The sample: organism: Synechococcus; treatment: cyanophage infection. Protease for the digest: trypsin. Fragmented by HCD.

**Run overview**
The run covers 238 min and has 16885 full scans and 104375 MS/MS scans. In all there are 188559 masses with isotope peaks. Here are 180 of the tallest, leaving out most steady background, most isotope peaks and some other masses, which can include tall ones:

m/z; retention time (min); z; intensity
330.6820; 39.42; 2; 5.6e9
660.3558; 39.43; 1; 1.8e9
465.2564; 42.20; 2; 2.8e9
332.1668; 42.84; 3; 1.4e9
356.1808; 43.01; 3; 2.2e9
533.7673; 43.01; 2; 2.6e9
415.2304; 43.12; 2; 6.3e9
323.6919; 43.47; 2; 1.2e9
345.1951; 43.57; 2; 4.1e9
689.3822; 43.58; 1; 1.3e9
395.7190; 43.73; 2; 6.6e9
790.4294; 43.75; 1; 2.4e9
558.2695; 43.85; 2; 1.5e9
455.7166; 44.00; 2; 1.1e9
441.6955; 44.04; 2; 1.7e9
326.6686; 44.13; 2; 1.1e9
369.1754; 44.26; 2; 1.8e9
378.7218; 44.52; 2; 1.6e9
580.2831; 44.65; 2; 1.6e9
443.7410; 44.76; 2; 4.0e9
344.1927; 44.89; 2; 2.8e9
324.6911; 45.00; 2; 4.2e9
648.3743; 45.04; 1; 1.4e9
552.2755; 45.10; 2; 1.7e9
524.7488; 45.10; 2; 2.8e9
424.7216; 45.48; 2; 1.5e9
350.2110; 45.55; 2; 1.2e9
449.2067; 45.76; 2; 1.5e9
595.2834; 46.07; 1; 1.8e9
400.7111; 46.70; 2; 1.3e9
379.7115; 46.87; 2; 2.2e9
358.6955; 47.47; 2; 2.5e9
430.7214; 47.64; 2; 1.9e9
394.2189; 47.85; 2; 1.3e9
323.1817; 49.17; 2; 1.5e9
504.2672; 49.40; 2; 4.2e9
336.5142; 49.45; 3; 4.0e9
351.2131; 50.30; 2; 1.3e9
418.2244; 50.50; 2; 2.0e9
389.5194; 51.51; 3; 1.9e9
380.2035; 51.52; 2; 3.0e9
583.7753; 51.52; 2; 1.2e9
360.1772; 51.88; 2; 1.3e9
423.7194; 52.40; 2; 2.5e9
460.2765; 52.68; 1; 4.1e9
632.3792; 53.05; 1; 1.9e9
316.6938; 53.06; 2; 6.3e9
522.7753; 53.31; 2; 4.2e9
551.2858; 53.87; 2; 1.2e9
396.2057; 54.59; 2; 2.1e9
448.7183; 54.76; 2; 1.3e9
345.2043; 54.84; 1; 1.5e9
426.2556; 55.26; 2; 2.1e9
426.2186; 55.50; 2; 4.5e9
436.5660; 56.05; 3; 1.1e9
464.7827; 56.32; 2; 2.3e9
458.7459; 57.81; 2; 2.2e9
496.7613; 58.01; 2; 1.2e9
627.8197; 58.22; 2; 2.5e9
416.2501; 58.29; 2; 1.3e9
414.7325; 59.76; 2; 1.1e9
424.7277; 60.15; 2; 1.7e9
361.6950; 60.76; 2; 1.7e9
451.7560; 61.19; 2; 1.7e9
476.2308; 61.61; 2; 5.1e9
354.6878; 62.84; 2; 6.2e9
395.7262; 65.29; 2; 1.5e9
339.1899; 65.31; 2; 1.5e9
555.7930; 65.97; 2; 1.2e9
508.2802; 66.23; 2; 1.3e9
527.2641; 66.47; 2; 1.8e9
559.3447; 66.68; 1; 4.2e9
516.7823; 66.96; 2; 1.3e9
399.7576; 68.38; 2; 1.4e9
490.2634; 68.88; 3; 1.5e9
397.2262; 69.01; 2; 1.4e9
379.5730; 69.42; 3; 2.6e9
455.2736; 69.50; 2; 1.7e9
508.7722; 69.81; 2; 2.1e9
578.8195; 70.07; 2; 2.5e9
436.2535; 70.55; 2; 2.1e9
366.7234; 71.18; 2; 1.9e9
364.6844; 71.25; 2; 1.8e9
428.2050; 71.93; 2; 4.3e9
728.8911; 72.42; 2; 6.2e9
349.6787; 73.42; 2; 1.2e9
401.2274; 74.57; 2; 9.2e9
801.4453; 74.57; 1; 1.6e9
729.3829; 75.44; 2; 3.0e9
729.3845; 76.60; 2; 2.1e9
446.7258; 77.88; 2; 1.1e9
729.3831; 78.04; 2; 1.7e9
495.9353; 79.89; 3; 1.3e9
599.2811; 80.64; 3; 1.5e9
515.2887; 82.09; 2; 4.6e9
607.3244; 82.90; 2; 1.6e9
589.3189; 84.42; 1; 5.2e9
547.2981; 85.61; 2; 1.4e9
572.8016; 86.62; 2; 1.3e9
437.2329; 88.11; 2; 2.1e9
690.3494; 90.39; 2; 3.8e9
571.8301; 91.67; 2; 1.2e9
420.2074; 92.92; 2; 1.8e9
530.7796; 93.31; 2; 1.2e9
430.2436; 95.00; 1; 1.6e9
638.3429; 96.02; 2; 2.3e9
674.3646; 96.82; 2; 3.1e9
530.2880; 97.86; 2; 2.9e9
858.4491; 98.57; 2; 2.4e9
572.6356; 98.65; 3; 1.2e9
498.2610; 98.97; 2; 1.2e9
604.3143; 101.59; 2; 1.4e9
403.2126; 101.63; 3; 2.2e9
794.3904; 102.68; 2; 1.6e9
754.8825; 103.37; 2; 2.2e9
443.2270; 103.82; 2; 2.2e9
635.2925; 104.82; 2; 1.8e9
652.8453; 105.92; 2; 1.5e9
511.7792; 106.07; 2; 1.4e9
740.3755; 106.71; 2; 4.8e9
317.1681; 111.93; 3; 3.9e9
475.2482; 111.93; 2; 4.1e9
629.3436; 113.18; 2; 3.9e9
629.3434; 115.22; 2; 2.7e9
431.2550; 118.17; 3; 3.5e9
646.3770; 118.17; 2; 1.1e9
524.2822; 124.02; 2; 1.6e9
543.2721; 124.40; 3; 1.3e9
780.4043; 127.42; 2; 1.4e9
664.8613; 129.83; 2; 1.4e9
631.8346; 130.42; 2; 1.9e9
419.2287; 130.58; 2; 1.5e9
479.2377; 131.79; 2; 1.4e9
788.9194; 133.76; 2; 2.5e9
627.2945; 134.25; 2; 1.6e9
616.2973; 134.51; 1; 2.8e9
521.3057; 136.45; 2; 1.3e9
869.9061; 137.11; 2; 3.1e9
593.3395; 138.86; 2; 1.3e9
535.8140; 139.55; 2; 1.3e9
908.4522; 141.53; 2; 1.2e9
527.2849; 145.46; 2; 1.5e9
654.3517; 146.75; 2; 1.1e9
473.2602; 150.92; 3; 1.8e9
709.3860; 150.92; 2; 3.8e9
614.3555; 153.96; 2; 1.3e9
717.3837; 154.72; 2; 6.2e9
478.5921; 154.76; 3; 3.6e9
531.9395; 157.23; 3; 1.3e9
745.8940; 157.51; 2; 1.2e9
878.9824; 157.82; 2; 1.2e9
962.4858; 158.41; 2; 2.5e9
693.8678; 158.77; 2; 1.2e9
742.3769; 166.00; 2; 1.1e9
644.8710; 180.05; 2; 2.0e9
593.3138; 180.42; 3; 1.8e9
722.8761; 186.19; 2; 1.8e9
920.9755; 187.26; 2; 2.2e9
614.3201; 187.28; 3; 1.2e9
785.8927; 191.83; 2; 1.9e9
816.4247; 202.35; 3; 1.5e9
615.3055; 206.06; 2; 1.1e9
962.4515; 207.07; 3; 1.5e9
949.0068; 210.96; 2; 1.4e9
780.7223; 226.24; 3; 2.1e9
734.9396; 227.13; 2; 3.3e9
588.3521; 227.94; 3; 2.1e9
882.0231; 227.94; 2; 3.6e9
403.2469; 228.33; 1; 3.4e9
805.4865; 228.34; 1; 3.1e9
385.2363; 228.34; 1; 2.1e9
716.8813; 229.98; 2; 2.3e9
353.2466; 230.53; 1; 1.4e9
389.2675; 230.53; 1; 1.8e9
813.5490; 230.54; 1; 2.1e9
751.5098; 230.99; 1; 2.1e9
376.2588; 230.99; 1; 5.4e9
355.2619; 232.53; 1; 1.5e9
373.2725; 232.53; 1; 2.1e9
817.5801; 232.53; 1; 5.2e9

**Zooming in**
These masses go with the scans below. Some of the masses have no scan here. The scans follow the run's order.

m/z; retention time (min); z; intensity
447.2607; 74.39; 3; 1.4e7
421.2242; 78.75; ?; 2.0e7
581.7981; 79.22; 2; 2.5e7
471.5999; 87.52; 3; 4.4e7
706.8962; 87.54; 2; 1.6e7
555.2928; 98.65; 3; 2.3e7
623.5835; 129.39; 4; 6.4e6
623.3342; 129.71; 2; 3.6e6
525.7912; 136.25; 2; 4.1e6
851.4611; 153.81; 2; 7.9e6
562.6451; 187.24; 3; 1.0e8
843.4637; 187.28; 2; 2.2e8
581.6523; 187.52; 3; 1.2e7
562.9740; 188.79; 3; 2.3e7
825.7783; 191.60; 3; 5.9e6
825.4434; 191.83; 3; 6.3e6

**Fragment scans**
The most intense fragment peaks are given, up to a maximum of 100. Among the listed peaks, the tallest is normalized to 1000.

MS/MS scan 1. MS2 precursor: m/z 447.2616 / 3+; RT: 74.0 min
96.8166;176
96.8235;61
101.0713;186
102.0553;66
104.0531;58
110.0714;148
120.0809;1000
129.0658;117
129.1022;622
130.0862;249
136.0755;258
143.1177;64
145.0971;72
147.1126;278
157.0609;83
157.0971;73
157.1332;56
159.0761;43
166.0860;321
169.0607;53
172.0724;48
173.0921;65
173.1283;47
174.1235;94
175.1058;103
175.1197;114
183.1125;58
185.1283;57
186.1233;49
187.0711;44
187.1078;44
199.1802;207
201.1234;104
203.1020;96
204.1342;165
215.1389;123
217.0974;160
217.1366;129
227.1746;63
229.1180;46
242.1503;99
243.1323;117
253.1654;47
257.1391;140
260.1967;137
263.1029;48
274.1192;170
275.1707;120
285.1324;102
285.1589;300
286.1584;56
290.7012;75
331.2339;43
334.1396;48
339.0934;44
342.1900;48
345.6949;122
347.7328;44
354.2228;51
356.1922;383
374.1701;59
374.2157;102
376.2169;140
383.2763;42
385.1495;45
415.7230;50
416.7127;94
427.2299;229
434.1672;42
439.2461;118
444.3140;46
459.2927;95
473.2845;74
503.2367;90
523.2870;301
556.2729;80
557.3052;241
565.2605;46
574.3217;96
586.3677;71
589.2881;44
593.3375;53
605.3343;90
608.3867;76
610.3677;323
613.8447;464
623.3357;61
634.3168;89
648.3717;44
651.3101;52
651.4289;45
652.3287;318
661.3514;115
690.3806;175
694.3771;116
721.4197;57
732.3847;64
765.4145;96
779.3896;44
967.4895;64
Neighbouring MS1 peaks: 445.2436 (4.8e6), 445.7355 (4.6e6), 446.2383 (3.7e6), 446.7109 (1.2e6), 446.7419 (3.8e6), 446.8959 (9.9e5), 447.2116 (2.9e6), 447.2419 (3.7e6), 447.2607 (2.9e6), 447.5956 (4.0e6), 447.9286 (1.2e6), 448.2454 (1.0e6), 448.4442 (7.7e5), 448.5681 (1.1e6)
Peak labels:
  147.1126 y1 +K
  260.1967 y2 +L
  459.2927 y4 +AQ
  574.3217 y5 +D
  661.3514 y6 +S
  732.3847 y7 +A
  557.3052 y10++ +RPQ
  613.8447 y11++ +L
  227.1746 b2 +LL
  383.2763 b3 +R
  608.3867 b5 +PQ
  129.1022 y1-H2O
  130.0862 y1-NH3
  605.3343 y11-NH3++
  199.1802 a2
  101.0713 imm(Q)
Putative peptide: LLRPQASDAQLK - 99%

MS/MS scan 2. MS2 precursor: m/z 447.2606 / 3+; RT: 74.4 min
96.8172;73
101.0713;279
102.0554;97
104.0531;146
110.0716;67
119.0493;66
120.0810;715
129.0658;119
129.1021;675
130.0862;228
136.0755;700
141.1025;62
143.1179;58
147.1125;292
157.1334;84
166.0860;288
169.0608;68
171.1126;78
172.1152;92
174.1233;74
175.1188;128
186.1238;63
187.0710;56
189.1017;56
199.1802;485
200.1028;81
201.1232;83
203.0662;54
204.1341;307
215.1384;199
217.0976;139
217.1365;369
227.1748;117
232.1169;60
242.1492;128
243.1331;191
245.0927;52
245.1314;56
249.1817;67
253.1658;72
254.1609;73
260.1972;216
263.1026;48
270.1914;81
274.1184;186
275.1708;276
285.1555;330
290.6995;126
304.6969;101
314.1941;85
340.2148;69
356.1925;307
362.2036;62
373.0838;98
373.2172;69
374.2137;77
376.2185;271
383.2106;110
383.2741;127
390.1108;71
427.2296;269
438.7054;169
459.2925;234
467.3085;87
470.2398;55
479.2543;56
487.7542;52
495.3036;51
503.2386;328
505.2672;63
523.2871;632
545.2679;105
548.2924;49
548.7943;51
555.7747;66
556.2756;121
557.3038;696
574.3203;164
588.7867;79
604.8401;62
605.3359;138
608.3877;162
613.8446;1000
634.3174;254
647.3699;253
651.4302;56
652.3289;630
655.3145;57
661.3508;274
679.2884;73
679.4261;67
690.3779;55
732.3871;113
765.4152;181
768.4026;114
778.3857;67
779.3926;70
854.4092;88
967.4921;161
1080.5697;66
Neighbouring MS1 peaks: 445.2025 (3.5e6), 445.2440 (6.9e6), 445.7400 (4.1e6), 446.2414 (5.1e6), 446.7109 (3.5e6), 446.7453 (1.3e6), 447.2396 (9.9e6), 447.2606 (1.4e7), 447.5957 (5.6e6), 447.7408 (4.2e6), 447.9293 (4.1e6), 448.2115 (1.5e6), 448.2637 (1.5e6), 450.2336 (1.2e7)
Same precursor as scan 1 and at about the same time. Shared peaks include scan 1's y1, y2, y4, y5, y6, y7, y10++ and y11++.
Peak labels:
  147.1125 y1 +K
  260.1972 y2 +L
  459.2925 y4 +AQ
  574.3203 y5 +D
  661.3508 y6 +S
  732.3871 y7 +A
  479.2543 y9++ +PQ
  557.3038 y10++ +R
  613.8446 y11++ +L
  227.1748 b2 +LL
  383.2741 b3 +R
  608.3877 b5 +PQ
  304.6969 b5++
  679.4261 b6 +A
  340.2148 b6++
  1080.5697 b10
  129.1021 y1-H2O
  130.0862 y1-NH3
  548.2924 y10-H2O++
  548.7943 y10-NH3++
  604.8401 y11-H2O++
  605.3359 y11-NH3++
  199.1802 a2
  651.4302 a6
  495.3036 internal-LRPQ
  101.0713 imm(Q)
Putative peptide: LLRPQASDAQLK - 99%

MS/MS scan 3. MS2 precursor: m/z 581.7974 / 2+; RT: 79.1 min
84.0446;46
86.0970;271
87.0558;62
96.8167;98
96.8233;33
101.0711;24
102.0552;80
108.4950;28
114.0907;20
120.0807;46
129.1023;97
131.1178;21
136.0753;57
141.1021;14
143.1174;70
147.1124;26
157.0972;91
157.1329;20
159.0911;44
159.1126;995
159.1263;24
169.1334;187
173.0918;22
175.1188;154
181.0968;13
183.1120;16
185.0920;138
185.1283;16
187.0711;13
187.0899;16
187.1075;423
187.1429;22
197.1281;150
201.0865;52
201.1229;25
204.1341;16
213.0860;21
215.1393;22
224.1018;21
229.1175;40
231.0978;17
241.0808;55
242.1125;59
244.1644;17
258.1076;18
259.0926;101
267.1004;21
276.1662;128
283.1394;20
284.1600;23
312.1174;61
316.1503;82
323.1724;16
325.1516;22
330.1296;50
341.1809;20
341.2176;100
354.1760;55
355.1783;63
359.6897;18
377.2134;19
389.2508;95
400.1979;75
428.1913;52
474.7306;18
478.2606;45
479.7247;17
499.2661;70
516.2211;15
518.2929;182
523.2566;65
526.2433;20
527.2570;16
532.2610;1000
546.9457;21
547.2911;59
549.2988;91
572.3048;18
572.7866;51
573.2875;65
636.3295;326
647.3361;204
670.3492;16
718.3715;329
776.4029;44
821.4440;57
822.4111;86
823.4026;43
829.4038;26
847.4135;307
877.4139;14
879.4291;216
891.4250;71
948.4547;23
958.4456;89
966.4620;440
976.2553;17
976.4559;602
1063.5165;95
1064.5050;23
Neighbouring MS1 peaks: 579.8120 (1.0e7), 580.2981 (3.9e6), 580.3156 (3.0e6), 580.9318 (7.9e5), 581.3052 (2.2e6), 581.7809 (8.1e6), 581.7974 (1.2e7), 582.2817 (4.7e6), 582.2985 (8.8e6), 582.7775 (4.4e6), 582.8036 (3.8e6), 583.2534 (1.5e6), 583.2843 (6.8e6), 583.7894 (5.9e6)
Peak labels:
  175.1188 y1 +R
  276.1662 y2 +T
  377.2134 y3 +T
  478.2606 y4 +T
  549.2988 y5 +A
  636.3295 y6 +S
  822.4111 y7 +W
  879.4291 y8 +G
  966.4620 y9 +S
  1063.5165 y10 +P
  532.2610 y10++
  197.1281 b2 +VP
  284.1600 b3 +S
  341.1809 b4 +G
  527.2570 b5 +W
  948.4547 y9-H2O
  474.7306 y9-H2O++
  523.2566 y10-H2O++
  323.1724 b4-H2O
  169.1334 a2
  499.2661 a5
  572.7866 p-H2O++
  573.2875 p-NH3++
  224.1018 internal-PSG-H2O
  242.1125 internal-PSG
  428.1913 internal-PSGW
  159.0911 imm(W)
Putative peptide: VPSGWSATTTR - 99%

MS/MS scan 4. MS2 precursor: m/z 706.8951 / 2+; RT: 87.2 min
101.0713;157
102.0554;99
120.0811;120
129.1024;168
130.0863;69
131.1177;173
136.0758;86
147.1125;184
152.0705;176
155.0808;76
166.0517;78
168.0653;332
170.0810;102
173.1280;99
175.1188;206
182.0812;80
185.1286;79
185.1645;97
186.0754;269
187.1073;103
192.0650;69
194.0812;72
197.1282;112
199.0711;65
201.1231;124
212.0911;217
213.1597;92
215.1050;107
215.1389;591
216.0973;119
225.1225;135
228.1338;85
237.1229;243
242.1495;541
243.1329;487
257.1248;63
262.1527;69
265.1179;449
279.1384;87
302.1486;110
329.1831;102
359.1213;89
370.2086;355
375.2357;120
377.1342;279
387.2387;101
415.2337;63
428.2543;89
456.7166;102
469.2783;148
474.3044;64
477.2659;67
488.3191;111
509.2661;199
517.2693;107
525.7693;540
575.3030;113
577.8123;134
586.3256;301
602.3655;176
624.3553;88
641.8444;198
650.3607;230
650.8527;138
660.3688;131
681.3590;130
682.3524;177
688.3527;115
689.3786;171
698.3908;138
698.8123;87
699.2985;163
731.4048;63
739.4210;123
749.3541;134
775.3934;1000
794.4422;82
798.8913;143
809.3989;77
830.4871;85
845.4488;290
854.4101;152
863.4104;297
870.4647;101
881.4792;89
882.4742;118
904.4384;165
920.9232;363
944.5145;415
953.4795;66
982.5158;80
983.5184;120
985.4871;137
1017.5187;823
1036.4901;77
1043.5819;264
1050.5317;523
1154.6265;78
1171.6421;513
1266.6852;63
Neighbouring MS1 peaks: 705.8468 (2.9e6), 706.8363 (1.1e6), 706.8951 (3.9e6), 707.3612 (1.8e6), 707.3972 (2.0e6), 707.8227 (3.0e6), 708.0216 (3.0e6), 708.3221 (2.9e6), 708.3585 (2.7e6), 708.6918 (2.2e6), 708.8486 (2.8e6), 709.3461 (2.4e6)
Peak labels:
  147.1125 y1 +K
  602.3655 y5
  731.4048 y6 +E
  845.4488 y7 +N
  944.5145 y8 +V
  1043.5819 y9 +V
  1171.6421 y10 +Q
  586.3256 y10++
  650.3607 y11++ +Q
  242.1495 b2 +IQ
  370.2086 b3 +Q
  469.2783 b4 +V
  1266.6852 b11
  129.1024 y1-H2O
  130.0863 y1-NH3
  1154.6265 y10-NH3
  577.8123 y10-NH3++
  641.8444 y11-NH3++
  225.1225 b2-NH3
  698.3908 p-NH3++
  101.0713 imm(Q)
  102.0554 imm(E)
Putative peptide: IQQVVNELRGEK - 99%
Probable second peptide in the scan: TYVPVDDHIAQR, 2+, precursor 707.36. Ions: y1 175.1188, b2 265.1179, y5 624.3553, y7 854.4101, y8 953.4795, y9 1050.5317

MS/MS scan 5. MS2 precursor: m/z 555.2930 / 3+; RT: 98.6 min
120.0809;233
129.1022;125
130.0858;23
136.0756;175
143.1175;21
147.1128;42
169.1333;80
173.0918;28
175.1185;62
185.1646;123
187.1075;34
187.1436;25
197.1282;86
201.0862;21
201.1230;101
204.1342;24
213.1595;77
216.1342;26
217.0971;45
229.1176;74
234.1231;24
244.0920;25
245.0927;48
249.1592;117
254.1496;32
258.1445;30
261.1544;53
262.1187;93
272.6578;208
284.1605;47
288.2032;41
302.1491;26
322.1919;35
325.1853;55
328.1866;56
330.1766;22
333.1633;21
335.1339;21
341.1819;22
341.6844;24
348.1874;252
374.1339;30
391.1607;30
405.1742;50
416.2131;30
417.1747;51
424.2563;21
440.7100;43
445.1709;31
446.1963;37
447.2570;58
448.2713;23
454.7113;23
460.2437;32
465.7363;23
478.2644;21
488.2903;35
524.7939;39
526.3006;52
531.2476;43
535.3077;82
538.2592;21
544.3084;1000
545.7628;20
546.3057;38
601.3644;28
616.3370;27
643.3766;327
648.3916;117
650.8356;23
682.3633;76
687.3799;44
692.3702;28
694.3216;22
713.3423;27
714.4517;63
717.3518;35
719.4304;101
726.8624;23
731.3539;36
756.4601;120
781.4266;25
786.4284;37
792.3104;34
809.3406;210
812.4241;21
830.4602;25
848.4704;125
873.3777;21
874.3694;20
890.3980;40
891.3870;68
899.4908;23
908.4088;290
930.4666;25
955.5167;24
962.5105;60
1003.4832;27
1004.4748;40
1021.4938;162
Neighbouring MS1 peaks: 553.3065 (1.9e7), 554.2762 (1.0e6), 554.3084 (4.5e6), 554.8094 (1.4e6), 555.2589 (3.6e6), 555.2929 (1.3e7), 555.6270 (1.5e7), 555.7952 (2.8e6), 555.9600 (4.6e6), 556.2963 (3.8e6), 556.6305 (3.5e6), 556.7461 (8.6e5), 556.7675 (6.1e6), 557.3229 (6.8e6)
Peak labels:
  147.1128 y1 +K
  204.1342 y2 +G
  261.1544 y3 +G
  348.1874 y4 +S
  447.2570 y5 +V
  544.3084 y6 +P
  272.6578 y6++
  643.3766 y7 +V
  322.1919 y7++
  756.4601 y8 +I
  216.1342 b2 +SK
  330.1766 b3 +N
  531.2476 b5 +NS
  694.3216 b6 +Y
  809.3406 b7 +D
  405.1742 b7++
  908.4088 b8 +V
  454.7113 b8++
  1021.4938 b9 +I
  129.1022 y1-H2O
  130.0858 y1-NH3
  187.1075 y2-NH3
  526.3006 y6-H2O
  792.3104 b7-NH3
  890.3980 b8-H2O
  891.3870 b8-NH3
  446.1963 b8-NH3++
  1003.4832 b9-H2O
  1004.4748 b9-NH3
  169.1333 internal-VP-CO
  185.1646 internal-VI-CO
  197.1282 internal-VP
  213.1595 internal-VI
  284.1605 internal-PVS
  328.1866 internal-DVI
  341.1819 internal-PVSG
  136.0756 imm(Y)
Putative peptide: SKNNSYDVIVPVSGGK - 99%

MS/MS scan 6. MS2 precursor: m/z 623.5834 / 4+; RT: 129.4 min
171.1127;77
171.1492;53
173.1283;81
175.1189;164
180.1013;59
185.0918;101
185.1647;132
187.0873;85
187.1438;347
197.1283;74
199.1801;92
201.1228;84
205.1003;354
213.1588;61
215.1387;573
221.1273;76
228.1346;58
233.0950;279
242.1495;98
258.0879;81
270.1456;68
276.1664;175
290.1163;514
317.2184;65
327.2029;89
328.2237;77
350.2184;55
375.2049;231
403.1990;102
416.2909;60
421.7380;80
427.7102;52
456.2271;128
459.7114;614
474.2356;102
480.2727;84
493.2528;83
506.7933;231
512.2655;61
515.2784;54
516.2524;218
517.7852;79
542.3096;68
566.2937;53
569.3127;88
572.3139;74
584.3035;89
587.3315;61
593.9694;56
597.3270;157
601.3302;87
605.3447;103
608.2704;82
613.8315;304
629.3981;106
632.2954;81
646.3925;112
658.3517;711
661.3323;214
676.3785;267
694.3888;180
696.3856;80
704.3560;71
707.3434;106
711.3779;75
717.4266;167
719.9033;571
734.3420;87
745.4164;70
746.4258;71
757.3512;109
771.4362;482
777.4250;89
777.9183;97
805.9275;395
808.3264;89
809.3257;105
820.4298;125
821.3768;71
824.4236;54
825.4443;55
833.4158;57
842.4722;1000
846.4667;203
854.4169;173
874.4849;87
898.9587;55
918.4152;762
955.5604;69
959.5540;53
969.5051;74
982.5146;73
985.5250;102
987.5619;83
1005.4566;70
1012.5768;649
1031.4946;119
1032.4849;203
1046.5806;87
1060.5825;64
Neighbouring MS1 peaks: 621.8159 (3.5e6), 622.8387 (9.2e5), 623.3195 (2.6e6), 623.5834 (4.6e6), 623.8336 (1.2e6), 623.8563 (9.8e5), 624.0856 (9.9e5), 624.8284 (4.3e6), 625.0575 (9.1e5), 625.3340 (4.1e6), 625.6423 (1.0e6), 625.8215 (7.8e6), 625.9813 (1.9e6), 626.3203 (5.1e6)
Peak labels:
  317.2184 y3 +AVK
  416.2909 y4 +V
  629.3981 y6 +NV
  719.9033 y13++
  480.2727 y13+++
  777.4250 y14++ +D
  805.9275 y15++ +G
  213.1588 b2 +VI
  350.2184 b3 +H
  694.3888 b7
  605.3447 b6-H2O
  676.3785 b7-H2O
  185.1647 a2
Putative peptide: VIHTATAWGDPERAEQVNVVAVK as its M+1 isotope - 90%

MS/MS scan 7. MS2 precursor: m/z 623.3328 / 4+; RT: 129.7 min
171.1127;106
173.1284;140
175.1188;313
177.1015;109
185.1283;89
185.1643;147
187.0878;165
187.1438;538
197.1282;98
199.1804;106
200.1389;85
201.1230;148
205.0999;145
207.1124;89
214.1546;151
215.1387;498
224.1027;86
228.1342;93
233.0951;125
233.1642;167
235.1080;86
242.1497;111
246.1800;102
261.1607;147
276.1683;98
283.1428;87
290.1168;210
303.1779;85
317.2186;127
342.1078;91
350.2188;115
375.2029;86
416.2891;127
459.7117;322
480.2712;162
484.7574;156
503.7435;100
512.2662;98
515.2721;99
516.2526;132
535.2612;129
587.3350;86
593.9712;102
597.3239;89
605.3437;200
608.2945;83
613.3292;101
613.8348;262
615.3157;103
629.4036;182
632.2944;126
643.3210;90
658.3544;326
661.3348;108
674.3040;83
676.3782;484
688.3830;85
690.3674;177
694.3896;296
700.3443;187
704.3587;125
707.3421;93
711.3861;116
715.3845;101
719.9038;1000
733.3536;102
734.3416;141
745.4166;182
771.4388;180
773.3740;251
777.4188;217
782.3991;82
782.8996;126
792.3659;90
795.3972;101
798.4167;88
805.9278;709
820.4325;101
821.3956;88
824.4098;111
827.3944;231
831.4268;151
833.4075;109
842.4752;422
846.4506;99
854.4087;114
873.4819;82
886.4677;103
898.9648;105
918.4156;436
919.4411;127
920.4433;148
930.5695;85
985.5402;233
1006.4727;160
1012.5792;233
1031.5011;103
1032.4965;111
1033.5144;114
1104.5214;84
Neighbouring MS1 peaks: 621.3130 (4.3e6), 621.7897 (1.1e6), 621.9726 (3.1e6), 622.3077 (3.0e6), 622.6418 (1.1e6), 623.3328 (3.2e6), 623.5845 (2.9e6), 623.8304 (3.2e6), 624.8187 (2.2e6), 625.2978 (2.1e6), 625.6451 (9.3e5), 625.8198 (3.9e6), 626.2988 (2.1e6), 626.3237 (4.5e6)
Peak labels:
  246.1800 y2 +VK
  317.2186 y3 +A
  416.2891 y4 +V
  629.4036 y6 +NV
  719.9038 y13++
  480.2712 y13+++
  777.4188 y14++ +D
  805.9278 y15++ +G
  898.9648 y16++ +W
  350.2188 b3 +VIH
  694.3896 b7
  711.3861 y13-NH3++
  605.3437 b6-H2O
  303.1779 b6-H2O++
  676.3782 b7-H2O
  185.1643 a2
Putative peptide: VIHTATAWGDPERAEQVNVVAVK - 90%

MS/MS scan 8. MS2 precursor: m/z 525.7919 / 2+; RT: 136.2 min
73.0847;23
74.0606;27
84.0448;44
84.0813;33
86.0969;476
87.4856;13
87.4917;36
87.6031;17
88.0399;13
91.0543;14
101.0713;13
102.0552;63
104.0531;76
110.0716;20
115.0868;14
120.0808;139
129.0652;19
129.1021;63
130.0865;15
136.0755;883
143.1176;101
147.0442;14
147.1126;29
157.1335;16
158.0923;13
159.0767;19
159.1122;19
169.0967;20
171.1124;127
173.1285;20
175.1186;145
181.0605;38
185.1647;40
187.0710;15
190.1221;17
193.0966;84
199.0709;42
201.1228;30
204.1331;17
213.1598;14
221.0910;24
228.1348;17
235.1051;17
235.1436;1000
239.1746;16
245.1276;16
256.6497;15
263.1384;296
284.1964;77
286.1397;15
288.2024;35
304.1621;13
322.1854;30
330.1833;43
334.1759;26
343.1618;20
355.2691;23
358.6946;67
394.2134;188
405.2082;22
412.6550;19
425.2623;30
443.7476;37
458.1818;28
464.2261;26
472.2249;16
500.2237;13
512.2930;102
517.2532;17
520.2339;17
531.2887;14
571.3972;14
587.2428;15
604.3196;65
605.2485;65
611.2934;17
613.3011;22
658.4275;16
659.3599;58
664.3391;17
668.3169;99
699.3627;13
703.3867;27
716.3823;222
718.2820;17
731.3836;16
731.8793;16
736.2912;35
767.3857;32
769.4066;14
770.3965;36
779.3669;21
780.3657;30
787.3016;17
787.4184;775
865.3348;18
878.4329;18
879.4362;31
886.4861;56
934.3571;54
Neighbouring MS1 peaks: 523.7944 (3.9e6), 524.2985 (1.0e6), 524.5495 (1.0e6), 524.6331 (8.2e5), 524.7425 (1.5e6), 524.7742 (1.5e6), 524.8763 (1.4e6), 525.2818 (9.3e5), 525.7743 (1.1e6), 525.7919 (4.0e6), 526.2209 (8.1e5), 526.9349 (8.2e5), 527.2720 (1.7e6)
Peak labels:
  175.1186 y1 +R
  464.2261 y4 +AAM[+15.9949]
  611.2934 y5 +F
  668.3169 y6 +G
  767.3857 y7 +V
  171.1124 b2 +LG
  284.1964 b3 +L
  158.0923 y1-NH3
  604.3196 y6-CH4SO
  703.3867 y7-CH4SO
  143.1176 a2
  86.0969 imm(L/I)
  104.0531 imm(M)
  120.0808 imm(F)
Putative peptide: LGLVGFAAM[+15.9949]R - 80% / something else - 20%

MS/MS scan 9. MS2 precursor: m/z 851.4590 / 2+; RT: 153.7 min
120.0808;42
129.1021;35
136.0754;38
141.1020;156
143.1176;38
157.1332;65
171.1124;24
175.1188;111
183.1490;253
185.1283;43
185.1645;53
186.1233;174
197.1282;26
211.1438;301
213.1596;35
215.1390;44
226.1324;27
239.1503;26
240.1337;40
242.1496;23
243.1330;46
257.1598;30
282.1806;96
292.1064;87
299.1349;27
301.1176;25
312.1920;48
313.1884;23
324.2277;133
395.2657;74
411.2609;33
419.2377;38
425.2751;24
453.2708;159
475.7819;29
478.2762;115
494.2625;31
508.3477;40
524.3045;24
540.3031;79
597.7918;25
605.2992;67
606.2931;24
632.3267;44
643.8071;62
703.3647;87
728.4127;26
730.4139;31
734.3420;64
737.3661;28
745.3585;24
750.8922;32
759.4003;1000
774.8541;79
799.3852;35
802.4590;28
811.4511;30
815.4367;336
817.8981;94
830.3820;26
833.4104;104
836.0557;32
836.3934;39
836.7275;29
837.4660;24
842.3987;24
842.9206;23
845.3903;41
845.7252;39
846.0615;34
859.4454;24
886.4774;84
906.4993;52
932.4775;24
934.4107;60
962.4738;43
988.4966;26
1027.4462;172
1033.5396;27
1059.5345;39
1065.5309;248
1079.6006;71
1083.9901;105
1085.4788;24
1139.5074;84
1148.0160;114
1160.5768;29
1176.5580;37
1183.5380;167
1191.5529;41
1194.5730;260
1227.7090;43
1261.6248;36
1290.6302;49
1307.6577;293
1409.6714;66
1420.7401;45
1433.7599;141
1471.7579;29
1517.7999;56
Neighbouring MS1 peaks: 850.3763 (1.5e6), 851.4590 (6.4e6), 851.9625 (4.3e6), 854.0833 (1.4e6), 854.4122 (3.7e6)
Peak labels: none made
Putative peptide: no peptide assigned

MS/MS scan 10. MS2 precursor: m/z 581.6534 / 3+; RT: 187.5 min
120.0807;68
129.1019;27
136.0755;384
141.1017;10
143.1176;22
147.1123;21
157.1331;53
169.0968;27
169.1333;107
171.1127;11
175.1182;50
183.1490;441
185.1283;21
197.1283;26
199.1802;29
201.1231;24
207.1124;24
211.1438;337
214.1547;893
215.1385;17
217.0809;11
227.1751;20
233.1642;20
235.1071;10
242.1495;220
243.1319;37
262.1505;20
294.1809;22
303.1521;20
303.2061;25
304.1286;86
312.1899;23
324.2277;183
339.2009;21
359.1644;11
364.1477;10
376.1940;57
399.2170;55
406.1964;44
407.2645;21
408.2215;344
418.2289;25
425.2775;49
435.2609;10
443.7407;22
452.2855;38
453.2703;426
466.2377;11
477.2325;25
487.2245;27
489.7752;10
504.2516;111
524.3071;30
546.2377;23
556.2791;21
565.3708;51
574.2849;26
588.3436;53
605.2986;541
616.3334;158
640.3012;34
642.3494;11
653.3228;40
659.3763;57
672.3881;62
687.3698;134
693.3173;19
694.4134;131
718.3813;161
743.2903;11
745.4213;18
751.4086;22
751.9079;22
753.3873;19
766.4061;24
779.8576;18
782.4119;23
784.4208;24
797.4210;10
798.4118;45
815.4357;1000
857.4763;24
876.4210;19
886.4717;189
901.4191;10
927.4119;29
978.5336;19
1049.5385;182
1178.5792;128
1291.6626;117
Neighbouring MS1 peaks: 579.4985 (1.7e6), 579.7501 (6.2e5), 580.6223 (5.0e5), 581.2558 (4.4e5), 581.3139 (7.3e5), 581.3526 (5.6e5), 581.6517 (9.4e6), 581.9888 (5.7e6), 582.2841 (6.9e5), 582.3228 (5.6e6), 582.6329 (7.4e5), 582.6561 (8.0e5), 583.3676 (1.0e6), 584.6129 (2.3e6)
Peak labels:
  175.1182 y1 +R
  262.1505 y2 +S
  376.1940 y3 +N
  504.2516 y4 +Q
  605.2986 y5 +T
  303.1521 y5++
  718.3813 y6 +I
  815.4357 y7 +P
  408.2215 y7++
  886.4717 y8 +A
  443.7407 y8++
  1049.5385 y9 +Y
  1178.5792 y10 +E
  1291.6626 y11 +L
  751.4086 y13++ +PL
  242.1495 b2 +[+57.0215]-AI
  339.2009 b3 +P
  452.2855 b4 +L
  565.3708 b5 +L
  694.4134 b6 +E
  857.4763 b7 +Y
  359.1644 y3-NH3
  487.2245 y4-NH3
  797.4210 y7-H2O
  798.4118 y7-NH3
  399.2170 y7-H2O++
  214.1547 a2
  141.1017 internal-AP-CO
  169.0968 internal-AP
  183.1490 internal-IP-CO
  197.1283 internal-IT-H2O
  199.1802 internal-LL-CO
  207.1124 internal-YA-CO
  211.1438 internal-IP
  215.1385 internal-IT
  227.1751 internal-LL
  235.1071 internal-YA
  243.1319 internal-LE
  294.1809 internal-PIT-H2O
  312.1899 internal-PIT
  324.2277 internal-IPL
  364.1477 internal-EYA
  406.1964 internal-LEY
  453.2703 internal-PLLE
  477.2325 internal-LEYA
  616.3334 internal-PLLEY
  687.3698 internal-PLLEYA
  136.0755 imm(Y)
  751.9079 y13++ 13C
Putative peptide: [+57.0215]-AIPLLEYAPITQNSR - 65% / something else - 35%

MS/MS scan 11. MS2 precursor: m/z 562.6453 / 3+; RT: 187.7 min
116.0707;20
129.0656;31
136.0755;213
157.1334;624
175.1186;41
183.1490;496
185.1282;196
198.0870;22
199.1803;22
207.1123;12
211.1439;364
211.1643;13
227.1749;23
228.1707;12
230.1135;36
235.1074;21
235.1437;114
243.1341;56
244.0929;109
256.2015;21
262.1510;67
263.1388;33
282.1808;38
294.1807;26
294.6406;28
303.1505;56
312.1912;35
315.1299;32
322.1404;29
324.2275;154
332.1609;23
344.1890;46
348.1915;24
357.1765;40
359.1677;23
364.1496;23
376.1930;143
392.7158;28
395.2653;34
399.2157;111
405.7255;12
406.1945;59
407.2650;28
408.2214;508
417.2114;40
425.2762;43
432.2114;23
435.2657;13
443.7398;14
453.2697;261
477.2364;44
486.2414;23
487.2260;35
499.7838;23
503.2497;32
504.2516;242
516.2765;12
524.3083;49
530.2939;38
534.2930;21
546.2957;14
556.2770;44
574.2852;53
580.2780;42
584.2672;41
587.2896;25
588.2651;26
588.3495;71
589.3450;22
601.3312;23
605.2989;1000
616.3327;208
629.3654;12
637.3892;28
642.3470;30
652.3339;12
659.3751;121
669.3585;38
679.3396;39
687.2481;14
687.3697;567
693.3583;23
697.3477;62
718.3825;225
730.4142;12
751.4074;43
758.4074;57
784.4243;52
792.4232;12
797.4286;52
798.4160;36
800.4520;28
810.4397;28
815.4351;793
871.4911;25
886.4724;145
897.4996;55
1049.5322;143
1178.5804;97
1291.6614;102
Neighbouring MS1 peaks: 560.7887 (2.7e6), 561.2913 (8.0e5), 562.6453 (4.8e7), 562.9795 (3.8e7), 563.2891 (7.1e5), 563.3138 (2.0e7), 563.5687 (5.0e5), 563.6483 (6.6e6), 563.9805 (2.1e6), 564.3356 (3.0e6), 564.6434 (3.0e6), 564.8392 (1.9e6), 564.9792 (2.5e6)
Peak labels:
  175.1186 y1 +R
  262.1510 y2 +S
  376.1930 y3 +N
  504.2516 y4 +Q
  605.2989 y5 +T
  303.1505 y5++
  718.3825 y6 +I
  815.4351 y7 +P
  408.2214 y7++
  886.4724 y8 +A
  443.7398 y8++
  1049.5322 y9 +Y
  1178.5804 y10 +E
  1291.6614 y11 +L
  751.4074 y13++ +PL
  185.1282 b2 +AI
  282.1808 b3 +P
  395.2653 b4 +L
  637.3892 b6 +LE
  800.4520 b7 +Y
  871.4911 b8 +A
  359.1677 y3-NH3
  486.2414 y4-H2O
  487.2260 y4-NH3
  587.2896 y5-H2O
  294.6406 y5-NH3++
  797.4286 y7-H2O
  798.4160 y7-NH3
  399.2157 y7-H2O++
  157.1334 a2
  183.1490 internal-IP-CO
  199.1803 internal-LL-CO
  207.1123 internal-YA-CO
  211.1439 internal-IP
  227.1749 internal-LL
  230.1135 internal-TQ
  235.1074 internal-YA
  243.1341 internal-LE
  294.1807 internal-PIT-H2O
  312.1912 internal-PIT
  324.2275 internal-IPL
  332.1609 internal-YAP
  364.1496 internal-EYA
  406.1945 internal-LEY
  453.2697 internal-PLLE
  477.2364 internal-LEYA
  616.3327 internal-PLLEY
  687.3697 internal-PLLEYA
  136.0755 imm(Y)
Putative peptide: AIPLLEYAPITQNSR - 99%

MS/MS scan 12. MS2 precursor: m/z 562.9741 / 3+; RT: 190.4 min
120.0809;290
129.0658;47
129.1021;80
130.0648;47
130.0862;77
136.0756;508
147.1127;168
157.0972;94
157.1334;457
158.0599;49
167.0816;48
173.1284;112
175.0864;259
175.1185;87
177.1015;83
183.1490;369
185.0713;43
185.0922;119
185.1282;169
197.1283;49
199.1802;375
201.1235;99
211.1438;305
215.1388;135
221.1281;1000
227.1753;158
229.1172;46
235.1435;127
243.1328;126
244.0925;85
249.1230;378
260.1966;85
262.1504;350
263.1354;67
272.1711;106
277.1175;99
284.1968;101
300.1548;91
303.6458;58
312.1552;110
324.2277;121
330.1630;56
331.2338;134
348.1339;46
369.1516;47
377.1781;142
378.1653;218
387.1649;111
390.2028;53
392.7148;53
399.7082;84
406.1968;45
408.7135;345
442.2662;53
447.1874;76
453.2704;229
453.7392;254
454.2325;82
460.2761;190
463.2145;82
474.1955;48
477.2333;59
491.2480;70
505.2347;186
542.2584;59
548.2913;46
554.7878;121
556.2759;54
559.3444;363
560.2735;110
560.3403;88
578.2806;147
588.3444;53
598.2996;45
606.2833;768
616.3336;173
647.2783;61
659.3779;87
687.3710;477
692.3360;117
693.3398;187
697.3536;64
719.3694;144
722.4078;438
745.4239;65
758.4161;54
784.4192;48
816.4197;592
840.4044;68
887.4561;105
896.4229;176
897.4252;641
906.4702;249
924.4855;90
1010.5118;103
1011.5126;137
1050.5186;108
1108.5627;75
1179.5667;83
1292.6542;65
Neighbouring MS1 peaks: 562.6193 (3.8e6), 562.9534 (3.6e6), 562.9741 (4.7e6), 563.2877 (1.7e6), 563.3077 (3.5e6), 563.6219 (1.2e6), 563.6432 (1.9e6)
Relative to scan 11, the neutral mass is about 0.99 Da heavier. The peaks in common include scan 11's b2, y1 and y2. Shifted by that mass, divided by the ion's charge: scan 11's y3 to 377.1781, y4 to 505.2347, y5 to 606.2833, y5++ to 303.6458, y6 to 719.3694.
Peak labels:
  175.1185 y1 +R
  262.1504 y2 +S
  377.1781 y3 +N[+0.9840]
  505.2347 y4 +Q
  606.2833 y5 +T
  303.6458 y5++
  719.3694 y6 +I
  816.4197 y7 +P
  408.7135 y7++
  887.4561 y8 +A
  1050.5186 y9 +Y
  1179.5667 y10 +E
  1292.6542 y11 +L
  185.1282 b2 +AI
  399.7082 y7-H2O++
  157.1334 a2
  324.2277 internal-IPL
  406.1968 internal-LEY
  453.2704 internal-PLLE
  477.2333 internal-LEYA
  616.3336 internal-PLLEY
  687.3710 internal-PLLEYA
  136.0756 imm(Y)
Putative peptide: AIPLLEYAPITQN[+0.9840]SR - 95%

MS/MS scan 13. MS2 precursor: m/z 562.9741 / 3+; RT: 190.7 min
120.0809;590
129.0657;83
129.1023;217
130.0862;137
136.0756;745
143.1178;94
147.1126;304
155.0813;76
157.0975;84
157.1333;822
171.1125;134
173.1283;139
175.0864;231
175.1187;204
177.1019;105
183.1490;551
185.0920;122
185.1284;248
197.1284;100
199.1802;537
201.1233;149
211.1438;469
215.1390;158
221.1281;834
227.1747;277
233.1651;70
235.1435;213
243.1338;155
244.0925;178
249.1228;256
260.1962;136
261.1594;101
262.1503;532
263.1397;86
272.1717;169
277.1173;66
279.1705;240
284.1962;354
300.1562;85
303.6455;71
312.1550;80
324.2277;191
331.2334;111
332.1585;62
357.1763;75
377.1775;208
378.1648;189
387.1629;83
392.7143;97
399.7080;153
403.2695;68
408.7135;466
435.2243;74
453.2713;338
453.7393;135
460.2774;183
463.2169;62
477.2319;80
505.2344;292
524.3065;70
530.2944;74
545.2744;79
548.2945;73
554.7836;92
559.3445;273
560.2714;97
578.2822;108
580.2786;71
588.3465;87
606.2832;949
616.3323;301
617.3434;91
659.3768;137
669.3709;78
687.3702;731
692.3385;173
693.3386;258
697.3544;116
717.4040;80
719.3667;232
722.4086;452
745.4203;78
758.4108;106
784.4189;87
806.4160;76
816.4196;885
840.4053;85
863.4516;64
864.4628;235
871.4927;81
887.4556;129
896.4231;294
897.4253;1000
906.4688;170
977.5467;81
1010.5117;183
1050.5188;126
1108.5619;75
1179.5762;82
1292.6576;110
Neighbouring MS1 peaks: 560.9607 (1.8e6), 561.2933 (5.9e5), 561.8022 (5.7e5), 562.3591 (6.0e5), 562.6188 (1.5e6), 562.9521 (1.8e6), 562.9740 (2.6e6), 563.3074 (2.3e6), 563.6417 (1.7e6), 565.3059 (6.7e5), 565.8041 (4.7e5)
The same precursor as scan 12 and at about the same time. The peaks in common include scan 12's y5, y5++, y6, y7, y7++, y8, y9 and y11.
Peak labels:
  175.1187 y1 +R
  262.1503 y2 +S
  377.1775 y3 +N[+0.9840]
  505.2344 y4 +Q
  606.2832 y5 +T
  303.6455 y5++
  719.3667 y6 +I
  816.4196 y7 +P
  408.7135 y7++
  887.4556 y8 +A
  1050.5188 y9 +Y
  1292.6576 y11 +LE
  185.1284 b2 +AI
  871.4927 b8
  399.7080 y7-H2O++
  435.2243 y8-H2O++
  157.1333 a2
  324.2277 internal-IPL
  332.1585 internal-YAP
  453.2713 internal-PLLE
  477.2319 internal-LEYA
  616.3323 internal-PLLEY
  687.3702 internal-PLLEYA
  136.0756 imm(Y)
Putative peptide: AIPLLEYAPITQN[+0.9840]SR - 98%

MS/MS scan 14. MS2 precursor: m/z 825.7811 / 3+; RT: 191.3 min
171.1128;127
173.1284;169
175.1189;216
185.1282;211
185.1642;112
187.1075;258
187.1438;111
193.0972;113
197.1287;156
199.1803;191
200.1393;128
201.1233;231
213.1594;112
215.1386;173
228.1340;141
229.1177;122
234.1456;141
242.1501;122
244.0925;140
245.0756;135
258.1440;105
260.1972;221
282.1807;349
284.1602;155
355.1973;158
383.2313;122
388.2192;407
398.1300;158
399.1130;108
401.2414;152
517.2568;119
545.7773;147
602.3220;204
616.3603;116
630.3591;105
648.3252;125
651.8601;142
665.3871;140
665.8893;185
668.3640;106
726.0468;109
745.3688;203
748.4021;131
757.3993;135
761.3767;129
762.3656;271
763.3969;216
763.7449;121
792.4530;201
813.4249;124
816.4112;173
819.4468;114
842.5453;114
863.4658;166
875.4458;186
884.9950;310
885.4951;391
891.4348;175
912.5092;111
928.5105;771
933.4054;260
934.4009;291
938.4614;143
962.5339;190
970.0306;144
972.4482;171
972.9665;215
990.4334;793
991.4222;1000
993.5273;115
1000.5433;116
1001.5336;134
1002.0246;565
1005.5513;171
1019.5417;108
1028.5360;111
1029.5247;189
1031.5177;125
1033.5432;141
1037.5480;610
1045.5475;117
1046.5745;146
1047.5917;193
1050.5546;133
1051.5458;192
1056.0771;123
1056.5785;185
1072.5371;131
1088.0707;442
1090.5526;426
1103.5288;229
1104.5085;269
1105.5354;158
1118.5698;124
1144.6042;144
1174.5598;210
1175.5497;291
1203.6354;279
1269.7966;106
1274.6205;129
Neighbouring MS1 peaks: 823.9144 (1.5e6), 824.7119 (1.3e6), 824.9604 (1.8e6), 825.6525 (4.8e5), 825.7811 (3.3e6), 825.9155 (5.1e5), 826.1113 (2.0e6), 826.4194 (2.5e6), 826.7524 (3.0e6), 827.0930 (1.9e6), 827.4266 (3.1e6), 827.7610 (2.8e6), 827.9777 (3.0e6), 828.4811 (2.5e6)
Peak labels:
  260.1972 y2 +LK
  187.1438 y3++ +I
  842.5453 y7
  1269.7966 y11
  792.4530 y14++ +ANE
  884.9950 y16++ +GQ
  928.5105 y17++ +S
  1002.0246 y18++ +M[+15.9949]
  1037.5480 y19++ +A
  1088.0707 y20++ +T
  1144.6042 y21++ +L
  187.1075 b2 +VS
  401.2414 b4 +LT
  891.4348 b9
  970.0306 y18-CH4SO++
  993.5273 y18-NH3++
  1005.5513 y19-CH4SO++
  1028.5360 y19-H2O++
  1056.0771 y20-CH4SO++
  282.1807 b3-H2O
  383.2313 b4-H2O
  745.3688 b8-H2O
  819.4468 p-H2O+++
  885.4951 y16++ 13C
  1056.5785 y20-CH4SO++ 13C
Putative peptide: VSLTAM[+15.9949]SGQANEGELKELNLILK as its M+1 isotope - 99%

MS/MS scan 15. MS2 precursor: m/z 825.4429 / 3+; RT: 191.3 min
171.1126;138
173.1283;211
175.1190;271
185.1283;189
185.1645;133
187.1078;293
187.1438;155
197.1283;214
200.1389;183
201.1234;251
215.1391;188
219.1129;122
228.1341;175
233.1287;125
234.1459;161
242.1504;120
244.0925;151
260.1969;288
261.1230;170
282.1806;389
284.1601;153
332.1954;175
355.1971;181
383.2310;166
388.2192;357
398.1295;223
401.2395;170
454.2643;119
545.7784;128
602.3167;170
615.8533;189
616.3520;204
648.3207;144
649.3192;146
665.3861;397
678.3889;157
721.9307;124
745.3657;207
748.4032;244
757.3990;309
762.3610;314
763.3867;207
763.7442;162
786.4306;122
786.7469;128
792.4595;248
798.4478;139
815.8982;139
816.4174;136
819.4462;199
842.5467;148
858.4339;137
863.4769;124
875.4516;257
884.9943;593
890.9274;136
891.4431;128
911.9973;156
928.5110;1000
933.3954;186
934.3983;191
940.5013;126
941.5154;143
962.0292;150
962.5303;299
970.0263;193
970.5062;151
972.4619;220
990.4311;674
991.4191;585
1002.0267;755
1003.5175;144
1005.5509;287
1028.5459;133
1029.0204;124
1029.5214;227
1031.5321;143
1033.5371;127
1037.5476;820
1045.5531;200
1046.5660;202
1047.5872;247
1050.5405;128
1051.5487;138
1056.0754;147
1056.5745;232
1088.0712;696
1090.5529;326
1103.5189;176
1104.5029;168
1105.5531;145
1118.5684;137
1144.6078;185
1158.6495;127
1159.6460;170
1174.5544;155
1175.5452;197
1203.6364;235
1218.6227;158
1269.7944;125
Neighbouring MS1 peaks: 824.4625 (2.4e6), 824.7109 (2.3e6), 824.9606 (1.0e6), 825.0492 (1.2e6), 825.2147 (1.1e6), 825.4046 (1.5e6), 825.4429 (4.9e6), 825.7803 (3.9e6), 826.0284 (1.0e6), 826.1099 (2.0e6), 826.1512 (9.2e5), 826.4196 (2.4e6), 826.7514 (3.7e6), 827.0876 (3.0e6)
Peak labels:
  260.1969 y2 +LK
  187.1438 y3++ +I
  792.4595 y14++
  884.9943 y16++ +GQ
  928.5110 y17++ +S
  1002.0267 y18++ +M[+15.9949]
  1037.5476 y19++ +A
  1088.0712 y20++ +T
  1144.6078 y21++ +L
  187.1078 b2 +VS
  401.2395 b4 +LT
  970.0263 y18-CH4SO++
  1005.5509 y19-CH4SO++
  1028.5459 y19-H2O++
  1056.0754 y20-CH4SO++
  282.1806 b3-H2O
  383.2310 b4-H2O
  454.2643 b5-H2O
  819.4462 p-H2O+++
  1056.5745 y20-CH4SO++ 13C
Putative peptide: VSLTAM[+15.9949]SGQANEGELKELNLILK - 99%

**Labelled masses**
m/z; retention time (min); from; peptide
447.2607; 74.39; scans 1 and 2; LLRPQASDAQLK
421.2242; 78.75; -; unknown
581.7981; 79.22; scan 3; VPSGWSATTTR
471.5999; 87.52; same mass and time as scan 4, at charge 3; IQQVVNELRGEK
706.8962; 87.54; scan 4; IQQVVNELRGEK
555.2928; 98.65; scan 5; SKNNSYDVIVPVSGGK
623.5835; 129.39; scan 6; VIHTATAWGDPERAEQVNVVAVK as its M+1 isotope
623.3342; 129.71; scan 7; VIHTATAWGDPERAEQVNVVAVK
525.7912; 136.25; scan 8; LGLVGFAAM[+15.9949]R (uncertain)
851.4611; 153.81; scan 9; unknown
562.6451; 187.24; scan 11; AIPLLEYAPITQNSR
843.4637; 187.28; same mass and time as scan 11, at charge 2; AIPLLEYAPITQNSR
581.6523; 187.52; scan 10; [+57.0215]-AIPLLEYAPITQNSR (uncertain)
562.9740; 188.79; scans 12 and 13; AIPLLEYAPITQN[+0.9840]SR
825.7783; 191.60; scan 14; VSLTAM[+15.9949]SGQANEGELKELNLILK as its M+1 isotope
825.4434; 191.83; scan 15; VSLTAM[+15.9949]SGQANEGELKELNLILK